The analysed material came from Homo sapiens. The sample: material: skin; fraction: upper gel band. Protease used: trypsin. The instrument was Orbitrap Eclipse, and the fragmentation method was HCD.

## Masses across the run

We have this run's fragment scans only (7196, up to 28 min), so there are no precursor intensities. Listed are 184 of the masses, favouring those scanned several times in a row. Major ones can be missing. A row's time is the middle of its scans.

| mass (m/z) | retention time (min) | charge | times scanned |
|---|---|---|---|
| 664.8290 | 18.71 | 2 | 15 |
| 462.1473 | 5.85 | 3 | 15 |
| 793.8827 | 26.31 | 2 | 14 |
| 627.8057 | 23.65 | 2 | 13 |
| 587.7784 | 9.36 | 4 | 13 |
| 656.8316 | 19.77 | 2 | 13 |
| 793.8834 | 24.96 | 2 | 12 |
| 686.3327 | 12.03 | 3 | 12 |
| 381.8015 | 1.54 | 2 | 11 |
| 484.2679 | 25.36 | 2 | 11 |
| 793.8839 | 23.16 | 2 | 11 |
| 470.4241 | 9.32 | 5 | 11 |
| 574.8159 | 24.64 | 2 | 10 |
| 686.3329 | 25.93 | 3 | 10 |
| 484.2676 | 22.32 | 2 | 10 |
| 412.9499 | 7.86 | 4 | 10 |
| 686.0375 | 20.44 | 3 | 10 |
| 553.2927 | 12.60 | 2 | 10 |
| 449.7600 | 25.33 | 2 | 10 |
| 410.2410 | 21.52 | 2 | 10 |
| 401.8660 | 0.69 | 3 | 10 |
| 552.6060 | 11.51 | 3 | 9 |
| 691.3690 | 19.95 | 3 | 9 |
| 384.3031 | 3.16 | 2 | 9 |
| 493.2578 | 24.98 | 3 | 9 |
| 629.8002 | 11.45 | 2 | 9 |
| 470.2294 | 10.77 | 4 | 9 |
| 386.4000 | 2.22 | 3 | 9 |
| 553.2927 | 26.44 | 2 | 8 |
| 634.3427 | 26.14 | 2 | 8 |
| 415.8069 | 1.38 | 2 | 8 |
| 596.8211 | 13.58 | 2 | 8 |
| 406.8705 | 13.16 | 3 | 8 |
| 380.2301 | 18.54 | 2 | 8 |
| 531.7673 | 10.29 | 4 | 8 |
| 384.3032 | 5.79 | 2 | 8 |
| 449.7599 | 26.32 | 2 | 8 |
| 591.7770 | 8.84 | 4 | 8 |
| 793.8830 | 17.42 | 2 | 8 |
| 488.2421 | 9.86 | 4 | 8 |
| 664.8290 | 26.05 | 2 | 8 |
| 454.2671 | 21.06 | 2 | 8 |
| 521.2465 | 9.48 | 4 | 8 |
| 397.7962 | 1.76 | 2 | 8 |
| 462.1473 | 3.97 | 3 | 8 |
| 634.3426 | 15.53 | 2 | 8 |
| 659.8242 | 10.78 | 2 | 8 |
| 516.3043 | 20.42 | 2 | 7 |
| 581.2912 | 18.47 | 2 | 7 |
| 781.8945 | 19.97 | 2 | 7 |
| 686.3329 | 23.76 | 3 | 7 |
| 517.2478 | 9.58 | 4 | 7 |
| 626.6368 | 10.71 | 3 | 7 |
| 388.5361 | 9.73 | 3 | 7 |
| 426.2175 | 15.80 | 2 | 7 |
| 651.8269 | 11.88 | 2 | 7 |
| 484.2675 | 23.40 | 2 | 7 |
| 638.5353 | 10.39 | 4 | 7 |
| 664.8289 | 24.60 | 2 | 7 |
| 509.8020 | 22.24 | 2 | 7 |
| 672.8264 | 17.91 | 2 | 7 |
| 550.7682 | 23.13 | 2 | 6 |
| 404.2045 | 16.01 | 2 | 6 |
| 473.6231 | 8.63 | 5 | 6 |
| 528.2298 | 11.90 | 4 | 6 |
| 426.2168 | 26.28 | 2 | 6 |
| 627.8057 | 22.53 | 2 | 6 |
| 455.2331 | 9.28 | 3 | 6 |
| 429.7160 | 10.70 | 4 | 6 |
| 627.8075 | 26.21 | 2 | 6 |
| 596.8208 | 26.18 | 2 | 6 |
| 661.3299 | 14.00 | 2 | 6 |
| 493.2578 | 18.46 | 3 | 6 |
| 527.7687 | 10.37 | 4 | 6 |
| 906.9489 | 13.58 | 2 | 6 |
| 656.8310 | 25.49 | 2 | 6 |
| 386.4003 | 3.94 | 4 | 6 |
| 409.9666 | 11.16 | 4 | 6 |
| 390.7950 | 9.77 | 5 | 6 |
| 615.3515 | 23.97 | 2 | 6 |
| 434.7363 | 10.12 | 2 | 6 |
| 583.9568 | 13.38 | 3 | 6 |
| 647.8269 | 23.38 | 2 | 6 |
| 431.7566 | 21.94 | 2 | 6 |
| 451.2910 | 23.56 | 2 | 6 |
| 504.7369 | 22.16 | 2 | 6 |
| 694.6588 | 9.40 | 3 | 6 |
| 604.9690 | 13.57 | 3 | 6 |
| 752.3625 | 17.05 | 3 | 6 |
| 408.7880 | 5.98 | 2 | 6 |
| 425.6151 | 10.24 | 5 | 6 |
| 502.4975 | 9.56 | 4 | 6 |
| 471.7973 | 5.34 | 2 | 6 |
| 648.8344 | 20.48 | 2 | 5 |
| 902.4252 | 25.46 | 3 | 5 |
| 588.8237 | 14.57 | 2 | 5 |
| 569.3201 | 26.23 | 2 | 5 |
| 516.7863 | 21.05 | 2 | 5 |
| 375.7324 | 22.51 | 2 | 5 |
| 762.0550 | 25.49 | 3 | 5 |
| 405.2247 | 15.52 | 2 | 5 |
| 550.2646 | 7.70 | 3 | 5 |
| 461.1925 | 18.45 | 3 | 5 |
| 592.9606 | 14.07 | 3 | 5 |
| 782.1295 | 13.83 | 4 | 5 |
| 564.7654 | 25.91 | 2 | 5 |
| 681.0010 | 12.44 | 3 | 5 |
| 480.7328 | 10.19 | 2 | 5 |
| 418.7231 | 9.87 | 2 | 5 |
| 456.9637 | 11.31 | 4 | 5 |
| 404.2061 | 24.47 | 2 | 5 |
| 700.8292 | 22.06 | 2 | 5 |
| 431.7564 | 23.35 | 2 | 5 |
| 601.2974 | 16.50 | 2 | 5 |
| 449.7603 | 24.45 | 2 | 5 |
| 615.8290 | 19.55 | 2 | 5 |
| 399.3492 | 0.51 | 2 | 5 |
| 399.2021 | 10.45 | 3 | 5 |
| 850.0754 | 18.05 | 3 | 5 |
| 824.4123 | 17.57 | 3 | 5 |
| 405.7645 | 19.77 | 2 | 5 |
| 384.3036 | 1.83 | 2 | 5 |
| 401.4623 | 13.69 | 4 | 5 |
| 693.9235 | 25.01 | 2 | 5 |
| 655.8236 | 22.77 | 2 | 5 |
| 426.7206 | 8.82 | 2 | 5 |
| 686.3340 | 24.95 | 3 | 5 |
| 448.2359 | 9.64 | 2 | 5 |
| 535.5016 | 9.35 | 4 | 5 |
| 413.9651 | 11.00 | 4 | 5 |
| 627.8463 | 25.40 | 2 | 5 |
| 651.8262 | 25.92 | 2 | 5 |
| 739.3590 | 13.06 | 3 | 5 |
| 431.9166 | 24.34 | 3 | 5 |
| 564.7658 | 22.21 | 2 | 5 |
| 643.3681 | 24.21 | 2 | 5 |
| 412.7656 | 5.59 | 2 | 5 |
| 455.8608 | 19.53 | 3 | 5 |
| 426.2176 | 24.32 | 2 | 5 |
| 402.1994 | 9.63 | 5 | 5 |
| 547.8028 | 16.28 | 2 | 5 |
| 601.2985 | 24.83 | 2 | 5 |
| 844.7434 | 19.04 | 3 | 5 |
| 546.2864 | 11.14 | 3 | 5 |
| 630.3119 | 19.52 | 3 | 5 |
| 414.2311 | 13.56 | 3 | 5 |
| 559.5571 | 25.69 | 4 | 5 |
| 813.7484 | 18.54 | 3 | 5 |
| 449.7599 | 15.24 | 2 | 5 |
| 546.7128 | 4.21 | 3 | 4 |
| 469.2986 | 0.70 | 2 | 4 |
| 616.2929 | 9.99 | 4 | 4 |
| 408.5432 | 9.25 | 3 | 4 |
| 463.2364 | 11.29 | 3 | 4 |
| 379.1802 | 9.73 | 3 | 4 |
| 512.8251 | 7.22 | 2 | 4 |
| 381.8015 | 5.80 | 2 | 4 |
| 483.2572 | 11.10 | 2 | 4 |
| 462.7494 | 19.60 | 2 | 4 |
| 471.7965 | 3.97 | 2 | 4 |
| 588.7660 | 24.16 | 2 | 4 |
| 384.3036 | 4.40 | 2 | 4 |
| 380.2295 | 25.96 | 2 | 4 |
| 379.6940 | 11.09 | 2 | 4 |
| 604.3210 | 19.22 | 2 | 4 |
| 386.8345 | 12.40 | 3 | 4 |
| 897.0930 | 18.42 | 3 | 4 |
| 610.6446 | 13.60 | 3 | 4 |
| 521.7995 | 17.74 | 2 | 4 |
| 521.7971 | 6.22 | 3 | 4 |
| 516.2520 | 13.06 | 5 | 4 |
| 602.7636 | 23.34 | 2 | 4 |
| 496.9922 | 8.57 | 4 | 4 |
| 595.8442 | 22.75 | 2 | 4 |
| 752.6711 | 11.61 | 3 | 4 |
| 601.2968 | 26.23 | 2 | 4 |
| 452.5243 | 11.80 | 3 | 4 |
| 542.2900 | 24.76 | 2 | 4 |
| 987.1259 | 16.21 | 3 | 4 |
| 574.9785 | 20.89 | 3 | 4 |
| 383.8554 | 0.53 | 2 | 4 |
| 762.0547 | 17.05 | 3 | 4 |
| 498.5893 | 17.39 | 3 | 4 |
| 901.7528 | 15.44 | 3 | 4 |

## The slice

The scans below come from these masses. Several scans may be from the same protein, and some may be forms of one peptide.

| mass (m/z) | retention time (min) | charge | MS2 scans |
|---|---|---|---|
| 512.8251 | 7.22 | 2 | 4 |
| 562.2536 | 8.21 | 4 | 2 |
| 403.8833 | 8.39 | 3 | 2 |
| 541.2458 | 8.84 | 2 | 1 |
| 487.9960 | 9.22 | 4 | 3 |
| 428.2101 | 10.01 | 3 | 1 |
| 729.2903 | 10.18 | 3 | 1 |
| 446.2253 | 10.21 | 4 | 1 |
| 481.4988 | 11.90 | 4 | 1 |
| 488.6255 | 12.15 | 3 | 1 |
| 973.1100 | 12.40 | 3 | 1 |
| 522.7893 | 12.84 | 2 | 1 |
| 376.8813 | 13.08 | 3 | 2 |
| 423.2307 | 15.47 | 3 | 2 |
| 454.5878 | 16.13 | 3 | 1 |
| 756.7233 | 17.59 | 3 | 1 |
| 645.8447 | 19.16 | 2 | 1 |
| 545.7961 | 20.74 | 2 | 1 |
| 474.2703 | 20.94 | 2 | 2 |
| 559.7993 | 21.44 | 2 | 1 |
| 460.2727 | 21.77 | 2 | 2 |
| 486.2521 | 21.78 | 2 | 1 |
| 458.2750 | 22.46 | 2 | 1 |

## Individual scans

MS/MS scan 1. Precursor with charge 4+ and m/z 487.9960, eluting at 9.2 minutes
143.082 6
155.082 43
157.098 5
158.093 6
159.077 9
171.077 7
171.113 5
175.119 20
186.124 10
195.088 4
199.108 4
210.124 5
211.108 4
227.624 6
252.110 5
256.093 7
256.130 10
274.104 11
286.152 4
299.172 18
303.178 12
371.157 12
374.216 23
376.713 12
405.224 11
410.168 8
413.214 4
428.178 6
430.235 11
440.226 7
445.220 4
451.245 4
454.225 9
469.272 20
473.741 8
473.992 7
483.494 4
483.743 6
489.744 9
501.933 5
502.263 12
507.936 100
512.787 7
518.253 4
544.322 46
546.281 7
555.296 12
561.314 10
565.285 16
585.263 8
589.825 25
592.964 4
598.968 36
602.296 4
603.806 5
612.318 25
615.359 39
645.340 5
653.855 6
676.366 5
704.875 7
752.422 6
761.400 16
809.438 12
Peak assignments: 175.119 is y1 +R, 303.178 is y3 +GA, 374.216 is y4 +A, 544.322 is y6 +GL, 615.359 is y7 +A, 752.422 is y8 +H, 376.713 is y8^2, 809.438 is y9 +G, 405.224 is y9^2, 469.272 is y10^2 +K, 555.296 is y12^2 +GD, 612.318 is y13^2 +N, 676.366 is y14^2 +K, 451.245 is y14^3, 704.875 is y15^2 +G, 761.400 is y16^2 +P(ox), 507.936 is y16^3, 546.281 is y17^3 +D, 565.285 is y18^3 +G, 598.968 is y19^3 +T, 473.741 is y20^4 +P, 155.082 is b2 +GP, 256.130 is b3 +T, 428.178 is b5 +GD, 158.093 is y1-NH3, 286.152 is y3-NH3, 603.806 is y13-NH3^2, 410.168 is b5-H2O, 483.494 is prec-H2O^4, 483.743 is prec-NH3^4, 143.082 is internal P(ox)G-CO, 159.077 is internal TG, 171.077 is internal P(ox)G, 171.113 is internal GL, 186.124 is internal GK, 195.088 is internal GH, 199.108 is internal PT, 256.093 is internal TGD-H2O, 274.104 is internal TGD, 299.172 is internal P(ox)GK, 371.157 is internal PTGD, 413.214 is internal P(ox)GKN, 585.263 is internal P(ox)GKNGD, 473.992 is y20^4 iso1
Match: GPTGDP(ox)GKNGDKGHAGLAGAR
Confidence in the match: strong
Source protein: Collagen alpha-2(I) chain (COL1A2, P08123)

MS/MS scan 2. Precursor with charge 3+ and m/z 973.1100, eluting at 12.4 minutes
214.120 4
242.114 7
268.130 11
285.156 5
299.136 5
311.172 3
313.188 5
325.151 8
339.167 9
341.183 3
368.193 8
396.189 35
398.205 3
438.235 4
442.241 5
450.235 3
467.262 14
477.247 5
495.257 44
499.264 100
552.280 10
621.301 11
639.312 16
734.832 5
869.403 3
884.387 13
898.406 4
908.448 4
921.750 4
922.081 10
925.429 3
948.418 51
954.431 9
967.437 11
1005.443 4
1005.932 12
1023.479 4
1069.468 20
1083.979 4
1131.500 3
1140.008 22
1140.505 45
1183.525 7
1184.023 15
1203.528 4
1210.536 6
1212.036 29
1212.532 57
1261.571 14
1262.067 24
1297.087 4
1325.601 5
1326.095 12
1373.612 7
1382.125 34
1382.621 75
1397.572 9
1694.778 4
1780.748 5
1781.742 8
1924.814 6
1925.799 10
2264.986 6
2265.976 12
Peak assignments: 442.241 is y4, 499.264 is y5 +G, 898.406 is y9, 1069.468 is y11 +GN, 734.832 is y15^2, 884.387 is y18^2 +P(ox)GE, 948.418 is y20^2 +GA, 1005.443 is y21^2 +N, 1140.008 is y24^2 +P(ox)GV, 1183.525 is y25^2 +S, 1212.036 is y26^2 +G, 1261.571 is y27^2 +V, 1297.087 is y28^2 +A, 1325.601 is y29^2 +G, 1382.125 is y30^2 +P(ox), 921.750 is y30^3, 268.130 is b3 +GPP(ox), 325.151 is b4 +G, 396.189 is b5 +A, 495.257 is b6 +V, 552.280 is b7 +G, 639.312 is b8 +S, 908.448 is b11 +P(ox)GV, 299.136 is y6-NH3^2, 1131.500 is y24-NH3^2, 1203.528 is y26-NH3^2, 1373.612 is y30-NH3^2, 477.247 is b6-H2O, 621.301 is b8-H2O, 368.193 is a5, 467.262 is a6, 967.437 is prec-NH3^3, 214.120 is internal VN, 242.114 is internal P(ox)GA, 285.156 is internal GAVG, 339.167 is internal PP(ox)GA, 341.183 is internal P(ox)GAV, 398.205 is internal P(ox)GAVG, 438.235 is internal PP(ox)GAV, 922.081 is y30^3 iso1, 1140.505 is y24^2 iso1, 1184.023 is y25^2 iso1, 1212.532 is y26^2 iso1, 1262.067 is y27^2 iso1, 1326.095 is y29^2 iso1, 1382.621 is y30^2 iso1
Match: GPP(ox)GAVGSP(ox)GVNGAP(ox)GEAGRDGNP(ox)GNDGPP(ox)GR
Confidence in the match: very weak
Source protein: Collagen alpha-2(I) chain (COL1A2, P08123), if the peptide is right

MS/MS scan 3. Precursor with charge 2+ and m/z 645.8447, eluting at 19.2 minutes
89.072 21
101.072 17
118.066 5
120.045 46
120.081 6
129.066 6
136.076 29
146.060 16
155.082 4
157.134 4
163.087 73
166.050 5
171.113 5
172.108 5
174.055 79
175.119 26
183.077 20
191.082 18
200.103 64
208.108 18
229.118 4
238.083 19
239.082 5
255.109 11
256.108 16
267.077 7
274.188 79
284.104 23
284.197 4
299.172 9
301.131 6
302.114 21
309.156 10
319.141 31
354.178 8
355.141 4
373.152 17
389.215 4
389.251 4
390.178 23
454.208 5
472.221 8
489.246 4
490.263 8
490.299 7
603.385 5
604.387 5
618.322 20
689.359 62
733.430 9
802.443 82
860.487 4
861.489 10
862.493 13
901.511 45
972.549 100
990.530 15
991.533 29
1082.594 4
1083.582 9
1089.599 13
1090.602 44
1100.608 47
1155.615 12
Peak assignments: 175.119 is y1 +R, 274.188 is y2 +V, 389.215 is y3 +D, 490.263 is y4 +T, 618.322 is y5 +Q, 689.359 is y6 +A, 802.443 is y7 +L, 901.511 is y8 +V, 972.549 is y9 +A, 1100.608 is y10 +Q, 319.141 is b2 +W(kyn)Q, 390.178 is b3 +A, 489.246 is b4 +V, 1082.594 is y10-H2O, 1083.582 is y10-NH3, 301.131 is b2-H2O, 302.114 is b2-NH3, 373.152 is b3-NH3, 472.221 is b4-NH3, 163.087 is a1, 171.113 is internal AV, 172.108 is internal QA-CO, 200.103 is internal QA, 284.197 is internal AVL, 299.172 is internal QAV, 101.072 is immonium Q
Match: W(kyn)QAVLAQTDVR
Confidence in the match: strong
Source protein: Plectin (PLEC, Q15149)

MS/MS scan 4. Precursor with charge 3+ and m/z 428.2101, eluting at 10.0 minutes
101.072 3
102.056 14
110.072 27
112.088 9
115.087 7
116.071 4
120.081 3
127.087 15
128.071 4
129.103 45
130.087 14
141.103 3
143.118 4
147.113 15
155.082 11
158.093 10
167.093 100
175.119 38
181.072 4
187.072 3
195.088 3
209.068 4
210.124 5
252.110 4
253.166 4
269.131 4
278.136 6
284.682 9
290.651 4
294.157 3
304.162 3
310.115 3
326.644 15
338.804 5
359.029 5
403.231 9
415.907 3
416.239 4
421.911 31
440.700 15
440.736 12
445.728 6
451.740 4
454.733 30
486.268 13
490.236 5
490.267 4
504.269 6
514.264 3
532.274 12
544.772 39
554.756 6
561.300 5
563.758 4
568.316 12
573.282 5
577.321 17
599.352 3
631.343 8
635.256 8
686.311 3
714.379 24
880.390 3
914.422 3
Peak assignments: 175.119 is y1 +R, 304.162 is y2 +E, 403.231 is y3 +V, 532.274 is y4 +E, 631.343 is y5 +V, 451.740 is y7^2 +RD, 544.772 is y9^2 +GE, 252.110 is b2 +H(cam)G, 269.131 is b4^2 +ER, 326.644 is b5^2 +D, 880.390 is b7 +VE, 440.700 is b7^2, 490.236 is b8^2 +V, 554.756 is b9^2 +E, 158.093 is y1-NH3, 514.264 is y4-H2O, 635.256 is b5-NH3, 167.093 is a1, 187.072 is internal GE, 102.056 is immonium E, 110.072 is immonium H, 112.088 is immonium R-NH3
Match: H(cam)GERDVEVER
Confidence in the match: weak
Could also be: (cam)-HGERDVEVER, very weak
Too few site-determining ions to place the modification firmly.
Source protein: Plectin (PLEC, Q15149), if the peptide is right

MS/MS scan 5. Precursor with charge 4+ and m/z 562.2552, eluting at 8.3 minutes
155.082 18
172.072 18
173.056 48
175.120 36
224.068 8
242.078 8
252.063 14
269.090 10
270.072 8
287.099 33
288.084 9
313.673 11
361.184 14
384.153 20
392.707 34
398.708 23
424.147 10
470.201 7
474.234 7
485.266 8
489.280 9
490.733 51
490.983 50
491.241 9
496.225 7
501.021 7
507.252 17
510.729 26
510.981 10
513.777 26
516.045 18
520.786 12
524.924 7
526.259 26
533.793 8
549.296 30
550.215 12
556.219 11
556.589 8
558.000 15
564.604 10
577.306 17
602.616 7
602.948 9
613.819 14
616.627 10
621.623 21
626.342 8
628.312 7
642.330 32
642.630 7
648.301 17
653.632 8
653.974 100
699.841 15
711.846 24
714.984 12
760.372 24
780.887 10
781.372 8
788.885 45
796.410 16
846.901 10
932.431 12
Peak assignments: 175.120 is y1 +R, 361.184 is y3 +GE, 489.280 is y4 +K, 626.342 is y5 +H, 313.673 is y5^2, 796.410 is y7 +P(ox)G, 398.708 is y7^2, 711.846 is y13^2, 760.372 is y14^2 +P, 507.252 is y14^3, 788.885 is y15^2 +G, 526.259 is y15^3, 564.604 is y16^3 +D, 602.616 is y17^3 +N, 621.623 is y18^3 +G, 653.974 is y19^3 +P, 490.733 is y19^4, 173.056 is b2 +DG, 287.099 is b3 +N, 384.153 is b4 +P, 269.090 is b3-H2O, 270.072 is b3-NH3, 424.147 is b5-NH3, 558.000 is prec-NH3^4, 155.082 is internal PG, 172.072 is internal GN, 490.983 is y19^4 iso1, 602.948 is y17^3 iso1
Match: DGNPGNDGPP(ox)GRDGQP(ox)GHKGER
Confidence in the match: moderate
Source protein: Collagen alpha-2(I) chain (COL1A2, P08123), if the peptide is right

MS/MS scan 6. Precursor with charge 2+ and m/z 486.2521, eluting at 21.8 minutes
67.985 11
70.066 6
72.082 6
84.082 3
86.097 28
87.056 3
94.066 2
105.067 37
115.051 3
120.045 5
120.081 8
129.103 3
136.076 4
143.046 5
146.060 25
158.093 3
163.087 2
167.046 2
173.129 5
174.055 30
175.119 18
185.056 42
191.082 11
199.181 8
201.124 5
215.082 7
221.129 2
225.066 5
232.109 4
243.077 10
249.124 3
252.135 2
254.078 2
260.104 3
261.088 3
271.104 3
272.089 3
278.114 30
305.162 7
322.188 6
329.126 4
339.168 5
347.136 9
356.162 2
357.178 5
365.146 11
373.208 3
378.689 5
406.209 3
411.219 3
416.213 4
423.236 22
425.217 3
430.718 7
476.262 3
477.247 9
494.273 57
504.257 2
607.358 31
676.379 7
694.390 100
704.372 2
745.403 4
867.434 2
Peak assignments: 175.119 is y1 +R, 322.188 is y2 +F, 423.236 is y3 +T, 494.273 is y4 +A, 607.358 is y5 +L, 694.390 is y6 +S, 278.114 is b2 +SW(kyn), 365.146 is b3 +S, 158.093 is y1-NH3, 305.162 is y2-NH3, 406.209 is y3-NH3, 476.262 is y4-H2O, 676.379 is y6-H2O, 867.434 is y7-NH3, 260.104 is b2-H2O, 347.136 is b3-H2O, 477.247 is prec-H2O^2, 173.129 is internal SL-CO, 201.124 is internal SL, 221.129 is internal TF-CO, 249.124 is internal TF, 373.208 is internal SLAT, 86.097 is immonium L/I, 120.081 is immonium F
Match: SW(kyn)SLATFR
Confidence in the match: strong
Source protein: Plectin (PLEC, Q15149)

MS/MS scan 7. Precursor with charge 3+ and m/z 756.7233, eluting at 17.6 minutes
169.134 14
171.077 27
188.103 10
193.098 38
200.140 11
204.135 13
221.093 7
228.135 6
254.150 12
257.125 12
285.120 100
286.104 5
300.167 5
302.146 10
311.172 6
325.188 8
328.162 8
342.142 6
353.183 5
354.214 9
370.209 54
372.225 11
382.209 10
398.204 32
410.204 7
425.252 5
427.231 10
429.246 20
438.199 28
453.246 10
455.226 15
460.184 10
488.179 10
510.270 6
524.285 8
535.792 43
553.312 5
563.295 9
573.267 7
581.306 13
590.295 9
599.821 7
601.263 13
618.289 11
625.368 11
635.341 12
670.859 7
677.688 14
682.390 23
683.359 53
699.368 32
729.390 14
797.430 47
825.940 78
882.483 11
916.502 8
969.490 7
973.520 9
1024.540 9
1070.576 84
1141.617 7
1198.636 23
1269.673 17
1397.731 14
Peak assignments: 204.135 is y2 +GK, 372.225 is y4 +PA, 429.246 is y5 +G, 625.368 is y7 +PV, 682.390 is y8 +G, 916.502 is y10 +PH, 973.520 is y11 +G, 1070.576 is y12 +P, 535.792 is y12^2, 1141.617 is y13 +A, 1198.636 is y14 +G, 599.821 is y14^2, 1269.673 is y15 +A, 635.341 is y15^2, 670.859 is y16^2 +A, 1397.731 is y17 +G, 699.368 is y17^2, 797.430 is y19^2 +PV, 825.940 is y20^2 +G, 882.483 is y21^2 +I, 1024.540 is y24^2 +P(ox)GN, 683.359 is y24^3, 221.093 is b2 +GY, 618.289 is b6, 354.214 is y4-H2O, 488.179 is b5-NH3, 601.263 is b6-NH3, 193.098 is a2, 590.295 is a6, 171.077 is internal P(ox)G, 200.140 is internal NI-CO, 228.135 is internal NI, 254.150 is internal GPV, 257.125 is internal GAAG, 285.120 is internal P(ox)GN, 311.172 is internal GPVG, 325.188 is internal PVGA, 382.209 is internal NIGP, 398.204 is internal P(ox)GNI, 453.246 is internal PVGAAG, 455.226 is internal P(ox)GNIG
Match: GYP(ox)GNIGPVGAAGAPGPHGPVGPAGK
Confidence in the match: moderate
Source protein: Collagen alpha-2(I) chain (COL1A2, P08123), if the peptide is right

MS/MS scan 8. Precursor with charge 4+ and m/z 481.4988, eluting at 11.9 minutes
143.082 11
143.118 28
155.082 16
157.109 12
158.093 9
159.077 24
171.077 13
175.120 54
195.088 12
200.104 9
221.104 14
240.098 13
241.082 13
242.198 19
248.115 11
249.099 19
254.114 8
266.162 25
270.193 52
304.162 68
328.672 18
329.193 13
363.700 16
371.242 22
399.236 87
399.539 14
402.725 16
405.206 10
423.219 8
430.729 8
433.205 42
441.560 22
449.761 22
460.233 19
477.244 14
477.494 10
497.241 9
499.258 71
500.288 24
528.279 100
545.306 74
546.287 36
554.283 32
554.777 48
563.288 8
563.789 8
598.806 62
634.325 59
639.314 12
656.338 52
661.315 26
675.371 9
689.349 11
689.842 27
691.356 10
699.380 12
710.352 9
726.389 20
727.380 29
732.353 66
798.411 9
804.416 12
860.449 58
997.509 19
Peak assignments: 175.120 is y1 +R, 304.162 is y2 +E, 433.205 is y3 +E, 546.287 is y4 +I, 661.315 is y5 +D, 732.353 is y6 +A, 860.449 is y7 +K, 430.729 is y7^2, 997.509 is y8 +H, 499.258 is y8^2, 563.288 is y9^2 +Q, 598.806 is y10^2 +A, 399.539 is y10^3, 634.325 is y11^2 +A, 423.219 is y11^3, 270.193 is b2 +RL, 399.236 is b3 +E, 528.279 is b4 +E, 656.338 is b5 +Q, 328.672 is b5^2, 727.380 is b6 +A, 798.411 is b7 +A, 689.349 is b12^2, 157.109 is y1-H2O, 158.093 is y1-NH3, 554.283 is y9-H2O^2, 554.777 is y9-NH3^2, 689.842 is y12-NH3^2, 639.314 is b5-NH3, 710.352 is b6-NH3, 242.198 is a2, 371.242 is a3, 500.288 is a4, 699.380 is a6, 477.244 is prec-NH3^4, 143.082 is internal AA, 200.104 is internal QA, 266.162 is internal HK, 477.494 is prec-NH3^4 iso1, 563.789 is y9^2 iso1
Match: RLEEQAAQHKADIEER
Confidence in the match: very strong
Source protein: Plectin (PLEC, Q15149)

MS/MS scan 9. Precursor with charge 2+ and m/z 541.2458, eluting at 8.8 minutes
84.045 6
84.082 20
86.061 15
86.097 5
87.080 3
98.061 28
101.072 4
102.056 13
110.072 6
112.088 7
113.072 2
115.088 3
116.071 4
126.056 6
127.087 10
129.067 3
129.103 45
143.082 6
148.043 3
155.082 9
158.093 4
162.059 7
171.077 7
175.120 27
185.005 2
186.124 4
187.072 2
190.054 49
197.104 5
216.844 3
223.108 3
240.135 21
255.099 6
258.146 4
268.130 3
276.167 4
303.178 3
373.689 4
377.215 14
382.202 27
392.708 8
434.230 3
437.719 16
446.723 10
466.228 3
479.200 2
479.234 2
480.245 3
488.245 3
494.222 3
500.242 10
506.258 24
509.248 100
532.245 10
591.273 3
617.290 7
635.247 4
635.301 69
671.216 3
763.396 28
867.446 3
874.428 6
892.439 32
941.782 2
Peak assignments: 175.120 is y1 +R, 276.167 is y2 +T, 377.215 is y3 +T, 506.258 is y4 +E, 635.301 is y5 +E, 763.396 is y6 +K, 382.202 is y6^2, 892.439 is y7 +E, 446.723 is y7^2, 190.054 is b1 +(ac)-M(ox), 158.093 is y1-NH3, 488.245 is y4-H2O, 617.290 is y5-H2O, 373.689 is y6-NH3^2, 874.428 is y7-H2O, 437.719 is y7-H2O^2, 255.099 is b2-CH4SO, 162.059 is a1, 509.248 is prec-CH4SO^2, 532.245 is prec-H2O^2, 240.135 is internal EK-H2O, 258.146 is internal EK, 84.045 is immonium E-H2O, 84.082 is immonium K-NH3, 102.056 is immonium E, 112.088 is immonium R-NH3
Match: (ac)-M(ox)EKEETTR
Confidence in the match: very strong
Source protein: Neuroblast differentiation-associated protein AHNAK (AHNAK, Q09666)

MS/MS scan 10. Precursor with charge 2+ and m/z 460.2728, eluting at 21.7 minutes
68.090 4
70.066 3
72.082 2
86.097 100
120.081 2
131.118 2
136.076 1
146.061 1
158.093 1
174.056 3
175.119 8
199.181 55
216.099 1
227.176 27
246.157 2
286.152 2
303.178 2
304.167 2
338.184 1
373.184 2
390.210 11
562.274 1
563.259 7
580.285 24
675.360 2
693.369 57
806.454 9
Peak assignments: 175.119 is y1 +R, 303.178 is y2 +Q, 390.210 is y3 +S, 580.285 is y4 +W(kyn), 693.369 is y5 +L, 806.454 is y6 +L, 227.176 is b2 +LL, 158.093 is y1-NH3, 286.152 is y2-NH3, 373.184 is y3-NH3, 562.274 is y4-H2O, 563.259 is y4-NH3, 675.360 is y5-H2O, 338.184 is y5-H2O^2, 199.181 is a2, 216.099 is internal SQ, 304.167 is internal LW(kyn), 86.097 is immonium L/I
Match: LLLW(kyn)SQR
Confidence in the match: strong
Source protein: Plectin (PLEC, Q15149)

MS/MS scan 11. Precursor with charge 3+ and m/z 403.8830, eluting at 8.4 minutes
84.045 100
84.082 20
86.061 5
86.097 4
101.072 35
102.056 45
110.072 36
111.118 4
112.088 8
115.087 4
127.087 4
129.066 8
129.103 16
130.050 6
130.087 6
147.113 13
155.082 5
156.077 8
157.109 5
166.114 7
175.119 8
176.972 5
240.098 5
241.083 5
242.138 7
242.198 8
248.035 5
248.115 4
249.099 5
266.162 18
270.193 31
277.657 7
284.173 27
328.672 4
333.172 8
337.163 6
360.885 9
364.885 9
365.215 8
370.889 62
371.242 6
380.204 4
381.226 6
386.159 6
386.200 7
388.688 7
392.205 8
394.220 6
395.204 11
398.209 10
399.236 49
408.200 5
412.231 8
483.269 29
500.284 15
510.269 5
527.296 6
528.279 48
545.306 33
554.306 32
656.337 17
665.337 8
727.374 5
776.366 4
Against scan 8, this peptide measures about 713.34 Da lighter. The peaks in common include scan 8's b2, b3, b4, b5, b5^2 and b6. Moved by the same mass, divided by the ion's charge: that scan's y7 to 147.113 (y1 here), y8 to 284.173 (y2 here), y10^2 to 242.138 (y4^2 here), y11^2 to 277.657 (y5^2 here).
Peak assignments: 147.113 is y1 +K, 284.173 is y2 +H, 412.231 is y3 +Q, 483.269 is y4 +A, 242.138 is y4^2, 554.306 is y5 +A, 277.657 is y5^2, 270.193 is b2 +RL, 399.236 is b3 +E, 528.279 is b4 +E, 656.337 is b5 +Q, 328.672 is b5^2, 727.374 is b6 +A, 129.103 is y1-H2O, 130.087 is y1-NH3, 266.162 is y2-H2O, 394.220 is y3-H2O, 395.204 is y3-NH3, 665.337 is y6-NH3, 333.172 is y6-NH3^2, 127.087 is b2-NH3^2, 381.226 is b3-H2O, 510.269 is b4-H2O, 242.198 is a2, 371.242 is a3, 500.284 is a4, 398.209 is prec-NH3^3, 337.163 is internal AQH, 408.200 is internal AAQH, 84.045 is immonium E-H2O, 84.082 is immonium K-NH3, 86.097 is immonium L/I, 101.072 is immonium Q, 102.056 is immonium E, 110.072 is immonium H, 112.088 is immonium R-NH3
Match: RLEEQAAQHK
Confidence in the match: very strong
Source protein: Plectin (PLEC, Q15149)

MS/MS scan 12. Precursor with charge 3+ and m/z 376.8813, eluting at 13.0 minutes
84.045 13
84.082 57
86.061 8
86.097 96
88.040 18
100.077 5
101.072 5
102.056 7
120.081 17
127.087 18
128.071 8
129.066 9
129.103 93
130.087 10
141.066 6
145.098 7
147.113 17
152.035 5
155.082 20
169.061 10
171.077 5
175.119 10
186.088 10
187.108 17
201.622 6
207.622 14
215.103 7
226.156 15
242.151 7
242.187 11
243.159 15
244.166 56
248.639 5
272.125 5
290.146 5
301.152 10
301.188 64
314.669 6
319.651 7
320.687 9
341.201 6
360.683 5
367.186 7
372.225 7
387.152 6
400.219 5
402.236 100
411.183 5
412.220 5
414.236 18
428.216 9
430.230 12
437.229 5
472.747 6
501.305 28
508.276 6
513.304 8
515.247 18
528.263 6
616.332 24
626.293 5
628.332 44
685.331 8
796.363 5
Peak assignments: 147.113 is y1 +K, 244.166 is y2 +P, 301.188 is y3 +G, 402.236 is y4 +T, 201.622 is y4^2, 501.305 is y5 +V, 616.332 is y6 +D, 508.276 is y10^2, 242.187 is b2 +IK, 414.236 is b4 +GD, 207.622 is b4^2, 513.304 is b5 +V, 628.332 is b6 +D, 314.669 is b6^2, 129.103 is y1-H2O, 130.087 is y1-NH3, 226.156 is y2-H2O, 242.151 is y5-H2O^2, 127.087 is internal GP-CO, 155.082 is internal GP, 187.108 is internal DV-CO, 215.103 is internal DV, 272.125 is internal GDV, 301.152 is internal KGD, 387.152 is internal GDVD, 400.219 is internal KGDV, 84.082 is immonium K-NH3, 86.097 is immonium L/I, 88.040 is immonium D
Match: IKGDVDVTGPK
Confidence in the match: strong
Could also be: IKGDVDVSAPK, very weak
Different peptides fit this precursor.
Source protein: Neuroblast differentiation-associated protein AHNAK (AHNAK, Q09666)

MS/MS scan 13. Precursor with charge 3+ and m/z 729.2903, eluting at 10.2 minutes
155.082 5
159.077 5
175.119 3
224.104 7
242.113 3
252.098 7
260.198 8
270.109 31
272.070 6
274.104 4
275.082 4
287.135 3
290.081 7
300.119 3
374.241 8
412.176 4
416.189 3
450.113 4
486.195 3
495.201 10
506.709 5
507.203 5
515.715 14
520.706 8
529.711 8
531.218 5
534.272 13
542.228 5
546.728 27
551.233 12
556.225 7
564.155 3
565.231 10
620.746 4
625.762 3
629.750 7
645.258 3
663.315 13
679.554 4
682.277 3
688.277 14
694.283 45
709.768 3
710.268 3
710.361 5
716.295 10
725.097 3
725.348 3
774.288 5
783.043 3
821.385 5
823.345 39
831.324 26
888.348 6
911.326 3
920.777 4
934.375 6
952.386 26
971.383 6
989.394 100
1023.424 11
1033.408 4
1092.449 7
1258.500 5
Peak assignments: no ion series assigned
Match: none found

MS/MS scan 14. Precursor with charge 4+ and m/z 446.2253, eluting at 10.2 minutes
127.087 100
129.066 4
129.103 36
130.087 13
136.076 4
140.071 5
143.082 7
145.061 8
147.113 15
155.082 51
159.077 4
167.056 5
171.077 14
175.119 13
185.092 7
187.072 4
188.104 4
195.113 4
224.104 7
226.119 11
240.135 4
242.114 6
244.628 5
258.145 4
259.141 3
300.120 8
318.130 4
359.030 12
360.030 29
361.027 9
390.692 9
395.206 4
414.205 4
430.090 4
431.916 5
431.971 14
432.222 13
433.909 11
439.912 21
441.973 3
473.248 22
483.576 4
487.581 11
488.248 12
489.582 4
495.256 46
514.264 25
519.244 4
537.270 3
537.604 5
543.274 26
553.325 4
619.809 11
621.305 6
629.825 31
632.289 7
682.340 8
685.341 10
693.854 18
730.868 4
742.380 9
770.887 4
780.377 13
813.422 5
Peak assignments: 147.113 is y1 +K, 632.289 is y6, 629.825 is y12^2, 693.854 is y13^2 +Q, 742.380 is y14^2 +P, 495.256 is y14^3, 770.887 is y15^2 +G, 514.264 is y15^3, 543.274 is y16^3 +S, 431.971 is y17^4 +P, 155.082 is b2 +GP, 242.114 is b3 +S, 129.103 is y1-H2O, 130.087 is y1-NH3, 258.145 is y2-H2O, 621.305 is y12-NH3^2, 685.341 is y13-NH3^2, 224.104 is b3-H2O, 127.087 is a2, 441.973 is prec-NH3^4, 143.082 is internal P(ox)G-CO, 145.061 is internal SG, 159.077 is internal GE-CO, 171.077 is internal P(ox)G, 185.092 is internal PS, 187.072 is internal GE, 226.119 is internal PQ, 300.120 is internal GEP(ox), 432.222 is y17^4 iso1
Match: GPSGPQGIRGDKGEP(ox)GEK
Confidence in the match: very weak
Source protein: Collagen alpha-2(I) chain (COL1A2, P08123), if the peptide is right

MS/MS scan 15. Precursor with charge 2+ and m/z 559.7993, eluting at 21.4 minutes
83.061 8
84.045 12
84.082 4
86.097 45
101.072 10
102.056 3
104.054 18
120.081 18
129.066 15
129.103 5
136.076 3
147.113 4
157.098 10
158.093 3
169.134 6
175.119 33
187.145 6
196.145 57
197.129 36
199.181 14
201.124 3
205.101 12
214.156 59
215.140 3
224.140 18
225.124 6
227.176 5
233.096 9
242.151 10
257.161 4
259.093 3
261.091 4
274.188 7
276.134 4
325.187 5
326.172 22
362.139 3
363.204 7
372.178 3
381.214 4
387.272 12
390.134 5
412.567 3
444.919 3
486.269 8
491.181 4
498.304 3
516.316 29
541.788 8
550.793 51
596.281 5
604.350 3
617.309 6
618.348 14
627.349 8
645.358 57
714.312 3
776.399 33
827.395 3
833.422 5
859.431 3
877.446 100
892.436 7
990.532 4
Peak assignments: 175.119 is y1 +R, 274.188 is y2 +V, 387.272 is y3 +L, 516.316 is y4 +E, 645.358 is y5 +E, 776.399 is y6 +M, 877.446 is y7 +T, 990.532 is y8 +I, 242.151 is b2 +QI, 158.093 is y1-NH3, 257.161 is y2-NH3, 498.304 is y4-H2O, 627.349 is y5-H2O, 859.431 is y7-H2O, 224.140 is b2-H2O, 225.124 is b2-NH3, 325.187 is b3-H2O, 326.172 is b3-NH3, 714.312 is b6-H2O, 827.395 is b7-H2O, 101.072 is a1, 214.156 is a2, 550.793 is prec-H2O^2, 187.145 is internal IT-CO, 197.129 is internal IT-H2O, 205.101 is internal TM-CO, 215.140 is internal IT, 233.096 is internal TM, 259.093 is internal EE, 261.091 is internal ME, 362.139 is internal TME, 372.178 is internal EEL, 390.134 is internal MEE, 491.181 is internal TMEE, 84.045 is immonium E-H2O, 86.097 is immonium L/I, 102.056 is immonium E, 104.054 is immonium M
Match: QITMEELVR
Confidence in the match: very strong
Source protein: Plectin (PLEC, Q15149)

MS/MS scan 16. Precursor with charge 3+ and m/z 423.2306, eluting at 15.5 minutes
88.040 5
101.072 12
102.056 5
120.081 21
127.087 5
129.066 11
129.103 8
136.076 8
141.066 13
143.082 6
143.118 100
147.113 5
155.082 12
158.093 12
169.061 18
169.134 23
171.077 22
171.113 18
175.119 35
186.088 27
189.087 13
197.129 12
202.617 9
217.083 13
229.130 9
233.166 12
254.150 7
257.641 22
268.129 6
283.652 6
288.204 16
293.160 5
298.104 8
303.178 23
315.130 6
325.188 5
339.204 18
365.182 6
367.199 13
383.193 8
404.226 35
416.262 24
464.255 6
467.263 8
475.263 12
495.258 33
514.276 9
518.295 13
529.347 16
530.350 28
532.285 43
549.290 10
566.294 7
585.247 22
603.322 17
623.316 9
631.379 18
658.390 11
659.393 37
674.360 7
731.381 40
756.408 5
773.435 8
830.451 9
Peak assignments: 175.119 is y1 +R, 303.178 is y3 +GA, 404.226 is y4 +T, 202.617 is y4^2, 475.263 is y5 +A, 532.285 is y6 +G, 603.322 is y7 +A, 674.360 is y8 +A, 731.381 is y9 +G, 830.451 is y10 +V, 464.255 is y11^2 +P, 549.290 is y13^2 +P(ox)G, 171.113 is b2 +GI, 158.093 is y1-NH3, 229.130 is y2-NH3, 514.276 is y6-H2O, 257.641 is y6-H2O^2, 293.160 is y7-H2O^2, 143.118 is a2, 101.072 is internal GA-CO, 127.087 is internal GP-CO, 129.066 is internal GA, 143.082 is internal AA, 155.082 is internal GP, 169.134 is internal PV-CO, 171.077 is internal P(ox)G, 197.129 is internal PV, 254.150 is internal GPV, 268.129 is internal P(ox)GP, 325.188 is internal PVGA, 367.199 is internal P(ox)GPV, 495.258 is internal P(ox)GPVGA
Match: GIP(ox)GPVGAAGATGAR
Confidence in the match: moderate
Source protein: Collagen alpha-2(I) chain (COL1A2, P08123), if the peptide is right

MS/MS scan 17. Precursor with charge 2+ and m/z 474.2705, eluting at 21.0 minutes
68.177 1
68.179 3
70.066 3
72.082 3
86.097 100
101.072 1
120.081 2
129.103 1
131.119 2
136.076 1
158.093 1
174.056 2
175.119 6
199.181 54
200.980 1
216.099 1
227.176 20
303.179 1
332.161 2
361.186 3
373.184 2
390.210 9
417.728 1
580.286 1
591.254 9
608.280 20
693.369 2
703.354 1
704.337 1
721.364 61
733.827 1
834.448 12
Relative to scan 10, the neutral mass is about 28.00 Da heavier. Shared peaks include scan 10's b2, y1, y2 and y3. Shifted by that mass: scan 10's y4 to 608.280, y5 to 721.364, y6 to 834.448.
Peak assignments: 175.119 is y1 +R, 303.179 is y2 +Q, 390.210 is y3 +S, 608.280 is y4 +W(diox), 721.364 is y5 +L, 361.186 is y5^2, 834.448 is y6 +L, 417.728 is y6^2, 227.176 is b2 +LL, 158.093 is y1-NH3, 373.184 is y3-NH3, 591.254 is y4-NH3, 703.354 is y5-H2O, 704.337 is y5-NH3, 199.181 is a2, 216.099 is internal SQ, 332.161 is internal LW(diox), 86.097 is immonium L/I, 101.072 is immonium Q
Match: LLLW(diox)SQR
Confidence in the match: strong
Source protein: Plectin (PLEC, Q15149)

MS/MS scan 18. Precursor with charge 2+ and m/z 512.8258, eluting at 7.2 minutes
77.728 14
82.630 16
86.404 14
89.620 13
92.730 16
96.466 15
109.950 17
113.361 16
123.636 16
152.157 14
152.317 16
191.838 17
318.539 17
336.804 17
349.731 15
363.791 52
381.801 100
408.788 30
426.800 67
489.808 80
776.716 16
Peak assignments: no ion series assigned
Match: no confident match

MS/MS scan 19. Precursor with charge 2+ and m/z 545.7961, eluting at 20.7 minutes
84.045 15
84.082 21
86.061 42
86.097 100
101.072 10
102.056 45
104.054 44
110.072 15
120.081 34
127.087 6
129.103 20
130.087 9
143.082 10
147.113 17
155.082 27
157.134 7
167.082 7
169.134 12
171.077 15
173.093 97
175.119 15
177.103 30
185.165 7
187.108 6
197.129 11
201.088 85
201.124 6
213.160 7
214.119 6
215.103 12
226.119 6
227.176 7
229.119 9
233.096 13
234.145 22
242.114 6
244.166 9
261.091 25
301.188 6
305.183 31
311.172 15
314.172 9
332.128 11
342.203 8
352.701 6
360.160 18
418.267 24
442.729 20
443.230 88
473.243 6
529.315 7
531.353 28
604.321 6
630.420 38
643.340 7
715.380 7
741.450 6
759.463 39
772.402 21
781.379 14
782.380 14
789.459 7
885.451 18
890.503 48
Peak assignments: 147.113 is y1 +K, 234.145 is y2 +S, 305.183 is y3 +A, 418.267 is y4 +L, 531.353 is y5 +L, 630.420 is y6 +V, 759.463 is y7 +E, 890.503 is y8 +M, 201.088 is b2 +AE, 332.128 is b3 +M, 129.103 is y1-H2O, 130.087 is y1-NH3, 741.450 is y7-H2O, 173.093 is a2, 185.165 is internal VL-CO, 201.124 is internal EV-CO, 213.160 is internal VL, 227.176 is internal LL, 229.119 is internal EV, 233.096 is internal EM-CO, 261.091 is internal EM, 342.203 is internal EVL, 360.160 is internal MEV, 473.243 is internal MEVL, 84.045 is immonium E-H2O, 84.082 is immonium K-NH3, 86.097 is immonium L/I, 102.056 is immonium E, 104.054 is immonium M
Match: AEMEVLLASK
Confidence in the match: very strong
Source protein: Plectin (PLEC, Q15149)

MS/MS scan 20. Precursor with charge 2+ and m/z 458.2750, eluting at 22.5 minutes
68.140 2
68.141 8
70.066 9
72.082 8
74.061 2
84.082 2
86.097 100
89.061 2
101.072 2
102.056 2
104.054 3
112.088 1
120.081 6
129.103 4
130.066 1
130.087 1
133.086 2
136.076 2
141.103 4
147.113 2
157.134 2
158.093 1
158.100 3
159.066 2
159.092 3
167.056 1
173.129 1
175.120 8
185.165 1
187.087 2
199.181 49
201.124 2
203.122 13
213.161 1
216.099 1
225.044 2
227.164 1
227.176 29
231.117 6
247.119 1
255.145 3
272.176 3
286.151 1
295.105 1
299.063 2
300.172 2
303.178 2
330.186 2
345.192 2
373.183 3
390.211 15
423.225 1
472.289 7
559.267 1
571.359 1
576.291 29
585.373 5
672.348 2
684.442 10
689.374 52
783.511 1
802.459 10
Compared with scan 10, this peptide measures about 4.00 Da lighter. Shared peaks include scan 10's b2, y1, y2 and y3. Shifted by that mass: that scan's y4 to 576.291, y5 to 689.374, y6 to 802.459.
Peak assignments: 175.120 is y1 +R, 303.178 is y2 +Q, 390.211 is y3 +S, 576.291 is y4 +W, 689.374 is y5 +L, 345.192 is y5^2, 802.459 is y6 +L, 227.176 is b2 +LL, 158.093 is y1-NH3, 286.151 is y2-NH3, 373.183 is y3-NH3, 559.267 is y4-NH3, 672.348 is y5-NH3, 199.181 is a2, 216.099 is internal SQ, 272.176 is internal LW-CO, 300.172 is internal LW, 86.097 is immonium L/I, 101.072 is immonium Q, 112.088 is immonium R-NH3, 159.092 is immonium W
Match: LLLWSQR
Confidence in the match: very strong
Source protein: Plectin (PLEC, Q15149)
Further peaks fit a co-eluting peptide: MVVLSLPR [z=2] - 231.117 is b2, 330.186 is b3, 472.289 is y4, 585.373 is y5, 684.442 is y6, 783.511 is y7

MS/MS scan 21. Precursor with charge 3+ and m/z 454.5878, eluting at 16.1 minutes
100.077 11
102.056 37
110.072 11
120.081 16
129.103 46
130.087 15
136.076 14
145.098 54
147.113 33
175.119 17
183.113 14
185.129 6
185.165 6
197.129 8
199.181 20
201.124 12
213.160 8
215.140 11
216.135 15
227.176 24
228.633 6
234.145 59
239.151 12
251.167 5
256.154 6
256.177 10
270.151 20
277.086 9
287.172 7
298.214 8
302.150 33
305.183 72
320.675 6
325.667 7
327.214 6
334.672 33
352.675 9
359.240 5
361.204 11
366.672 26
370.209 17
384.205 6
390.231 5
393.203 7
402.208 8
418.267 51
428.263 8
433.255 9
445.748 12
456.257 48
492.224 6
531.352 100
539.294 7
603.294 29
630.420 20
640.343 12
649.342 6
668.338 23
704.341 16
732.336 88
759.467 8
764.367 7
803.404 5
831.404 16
Against scan 19, the neutral mass is about 271.16 Da heavier. Shared peaks include scan 19's y1, y2, y3, y4, y5, y6 and y7. Shifted by that mass: scan 19's b3 to 603.294 (b5 here).
Peak assignments: 147.113 is y1 +K, 234.145 is y2 +S, 305.183 is y3 +A, 418.267 is y4 +L, 531.352 is y5 +L, 630.420 is y6 +V, 759.467 is y7 +E, 256.177 is b2 +VR, 327.214 is b3 +A, 456.257 is b4 +E, 228.633 is b4^2, 603.294 is b5 +M(ox), 302.150 is b5^2, 732.336 is b6 +E, 366.672 is b6^2, 831.404 is b7 +V, 129.103 is y1-H2O, 130.087 is y1-NH3, 216.135 is y2-H2O, 287.172 is y3-H2O, 201.124 is y4-NH3^2, 239.151 is b2-NH3, 539.294 is b5-CH4SO, 668.338 is b6-CH4SO, 428.263 is a4, 704.341 is a6, 803.404 is a7, 433.255 is prec-CH4SO^3, 185.129 is internal LA, 185.165 is internal VL-CO, 199.181 is internal LL-CO, 213.160 is internal VL, 227.176 is internal LL, 277.086 is internal EM(ox), 298.214 is internal LLA, 102.056 is immonium E
Match: VRAEM(ox)EVLLASK
Confidence in the match: very strong
Source protein: Plectin (PLEC, Q15149)

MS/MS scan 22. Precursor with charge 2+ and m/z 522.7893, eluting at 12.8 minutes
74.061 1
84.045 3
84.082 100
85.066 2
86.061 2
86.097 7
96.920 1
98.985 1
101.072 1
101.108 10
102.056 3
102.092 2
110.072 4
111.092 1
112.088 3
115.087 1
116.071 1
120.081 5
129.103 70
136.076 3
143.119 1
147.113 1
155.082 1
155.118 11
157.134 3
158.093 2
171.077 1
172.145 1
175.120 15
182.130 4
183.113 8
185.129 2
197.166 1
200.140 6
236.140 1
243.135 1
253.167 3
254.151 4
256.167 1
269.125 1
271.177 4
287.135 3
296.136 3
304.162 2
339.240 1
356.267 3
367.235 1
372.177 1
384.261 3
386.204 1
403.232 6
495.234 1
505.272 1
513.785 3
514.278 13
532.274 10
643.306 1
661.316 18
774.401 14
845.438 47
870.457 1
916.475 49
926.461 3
Peak assignments: 175.120 is y1 +R, 304.162 is y2 +E, 403.232 is y3 +V, 532.274 is y4 +E, 661.316 is y5 +E, 774.401 is y6 +L, 845.438 is y7 +A, 916.475 is y8 +A, 200.140 is b2 +KA, 271.177 is b3 +A, 384.261 is b4 +L, 870.457 is b8, 158.093 is y1-NH3, 287.135 is y2-NH3, 386.204 is y3-NH3, 643.306 is y5-H2O, 182.130 is b2-H2O, 183.113 is b2-NH3, 253.167 is b3-H2O, 254.151 is b3-NH3, 367.235 is b4-NH3, 101.108 is a1, 172.145 is a2, 356.267 is a4, 513.785 is prec-H2O^2, 514.278 is prec-NH3^2, 157.134 is internal AL-CO, 185.129 is internal AL, 243.135 is internal LE, 256.167 is internal AAL, 372.177 is internal LEE, 84.045 is immonium E-H2O, 84.082 is immonium K-NH3, 86.097 is immonium L/I, 102.056 is immonium E, 112.088 is immonium R-NH3
Match: KAALEEVER
Confidence in the match: very strong
Source protein: Plectin (PLEC, Q15149)

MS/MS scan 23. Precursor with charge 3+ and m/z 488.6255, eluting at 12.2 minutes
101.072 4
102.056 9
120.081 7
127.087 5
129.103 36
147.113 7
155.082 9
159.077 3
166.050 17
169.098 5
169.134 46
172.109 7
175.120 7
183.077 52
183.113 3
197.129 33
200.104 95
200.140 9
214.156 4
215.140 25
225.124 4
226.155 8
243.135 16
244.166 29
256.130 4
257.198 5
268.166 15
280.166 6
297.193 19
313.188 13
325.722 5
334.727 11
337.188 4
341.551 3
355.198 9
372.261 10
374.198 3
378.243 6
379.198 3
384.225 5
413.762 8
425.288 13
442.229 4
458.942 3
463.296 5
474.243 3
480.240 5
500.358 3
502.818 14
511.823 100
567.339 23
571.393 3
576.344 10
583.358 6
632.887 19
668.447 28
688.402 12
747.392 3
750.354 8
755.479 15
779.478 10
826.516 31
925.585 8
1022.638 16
Peak assignments: 147.113 is y1 +K, 244.166 is y2 +P, 372.261 is y3 +K, 500.358 is y4 +K, 571.393 is y5 +A, 668.447 is y6 +P, 334.727 is y6^2, 755.479 is y7 +S, 378.243 is y7^2, 826.516 is y8 +A, 413.762 is y8^2, 925.585 is y9 +V, 463.296 is y9^2, 1022.638 is y10 +P, 511.823 is y10^2, 576.344 is y11^2 +E, 632.887 is y12^2 +L, 200.104 is b2 +AQ, 313.188 is b3 +L, 442.229 is b4 +E, 129.103 is y1-H2O, 226.155 is y2-H2O, 502.818 is y10-H2O^2, 567.339 is y11-H2O^2, 688.402 is y13-NH3^2, 183.077 is b2-NH3, 172.109 is a2, 159.077 is internal AS, 169.098 is internal PA, 169.134 is internal PV-CO, 197.129 is internal PV, 200.140 is internal AK, 215.140 is internal LE-CO, 225.124 is internal LE-H2O, 243.135 is internal LE, 256.130 is internal ASP, 257.198 is internal KK, 268.166 is internal PVA, 297.193 is internal PAK, 355.198 is internal PVAS, 384.225 is internal SPAK, 425.288 is internal PAKK, 101.072 is immonium Q, 102.056 is immonium E
Match: AQLEPVASPAKKPK
Confidence in the match: very strong
Source protein: Plectin (PLEC, Q15149)

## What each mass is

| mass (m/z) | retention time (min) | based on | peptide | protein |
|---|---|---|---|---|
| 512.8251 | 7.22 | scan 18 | unlabelled | - |
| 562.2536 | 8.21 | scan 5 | DGNPGNDGPP(ox)GRDGQP(ox)GHKGER (uncertain) | COL1A2, if the peptide is right |
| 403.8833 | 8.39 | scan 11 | RLEEQAAQHK | PLEC |
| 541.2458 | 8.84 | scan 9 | (ac)-M(ox)EKEETTR | AHNAK |
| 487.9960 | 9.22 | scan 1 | GPTGDP(ox)GKNGDKGHAGLAGAR | COL1A2 |
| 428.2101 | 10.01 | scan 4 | H(cam)GERDVEVER (uncertain) | PLEC, if the peptide is right |
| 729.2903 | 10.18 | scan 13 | unlabelled | - |
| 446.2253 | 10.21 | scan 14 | GPSGPQGIRGDKGEP(ox)GEK (only a guess) | COL1A2, if the peptide is right |
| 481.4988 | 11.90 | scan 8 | RLEEQAAQHKADIEER | PLEC |
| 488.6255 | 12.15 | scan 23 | AQLEPVASPAKKPK | PLEC |
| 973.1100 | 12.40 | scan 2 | GPP(ox)GAVGSP(ox)GVNGAP(ox)GEAGRDGNP(ox)GNDGPP(ox)GR (only a guess) | COL1A2, if the peptide is right |
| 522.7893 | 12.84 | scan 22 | KAALEEVER | PLEC |
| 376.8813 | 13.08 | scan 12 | IKGDVDVTGPK | AHNAK |
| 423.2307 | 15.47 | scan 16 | GIP(ox)GPVGAAGATGAR (uncertain) | COL1A2, if the peptide is right |
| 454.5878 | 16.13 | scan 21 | VRAEM(ox)EVLLASK | PLEC |
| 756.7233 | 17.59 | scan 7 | GYP(ox)GNIGPVGAAGAPGPHGPVGPAGK (uncertain) | COL1A2, if the peptide is right |
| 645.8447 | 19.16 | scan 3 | W(kyn)QAVLAQTDVR | PLEC |
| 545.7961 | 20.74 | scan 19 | AEMEVLLASK | PLEC |
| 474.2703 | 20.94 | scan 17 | LLLW(diox)SQR | PLEC |
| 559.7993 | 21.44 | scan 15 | QITMEELVR | PLEC |
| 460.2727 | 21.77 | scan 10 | LLLW(kyn)SQR | PLEC |
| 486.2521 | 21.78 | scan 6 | SW(kyn)SLATFR | PLEC |
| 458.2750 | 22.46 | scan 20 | LLLWSQR | PLEC |

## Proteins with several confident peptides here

- Scans 3, 6, 8, 10, 11, 15, 17, 19, 20, 21, 22 and 23: 10 peptides of Plectin (PLEC, Q15149). These scans cover residues 301-307, 1045-1052, 1325-1335, 1428-1441, 1897-1908, 2016-2031, 2142-2150 and 4028-4036 of its 4684 residues. Scan 4 may belong here too.
- Scans 9 and 12: 2 peptides of Neuroblast differentiation-associated protein AHNAK (AHNAK, Q09666). These scans cover residues 1-8 and 2849-2859 of its 5890 residues.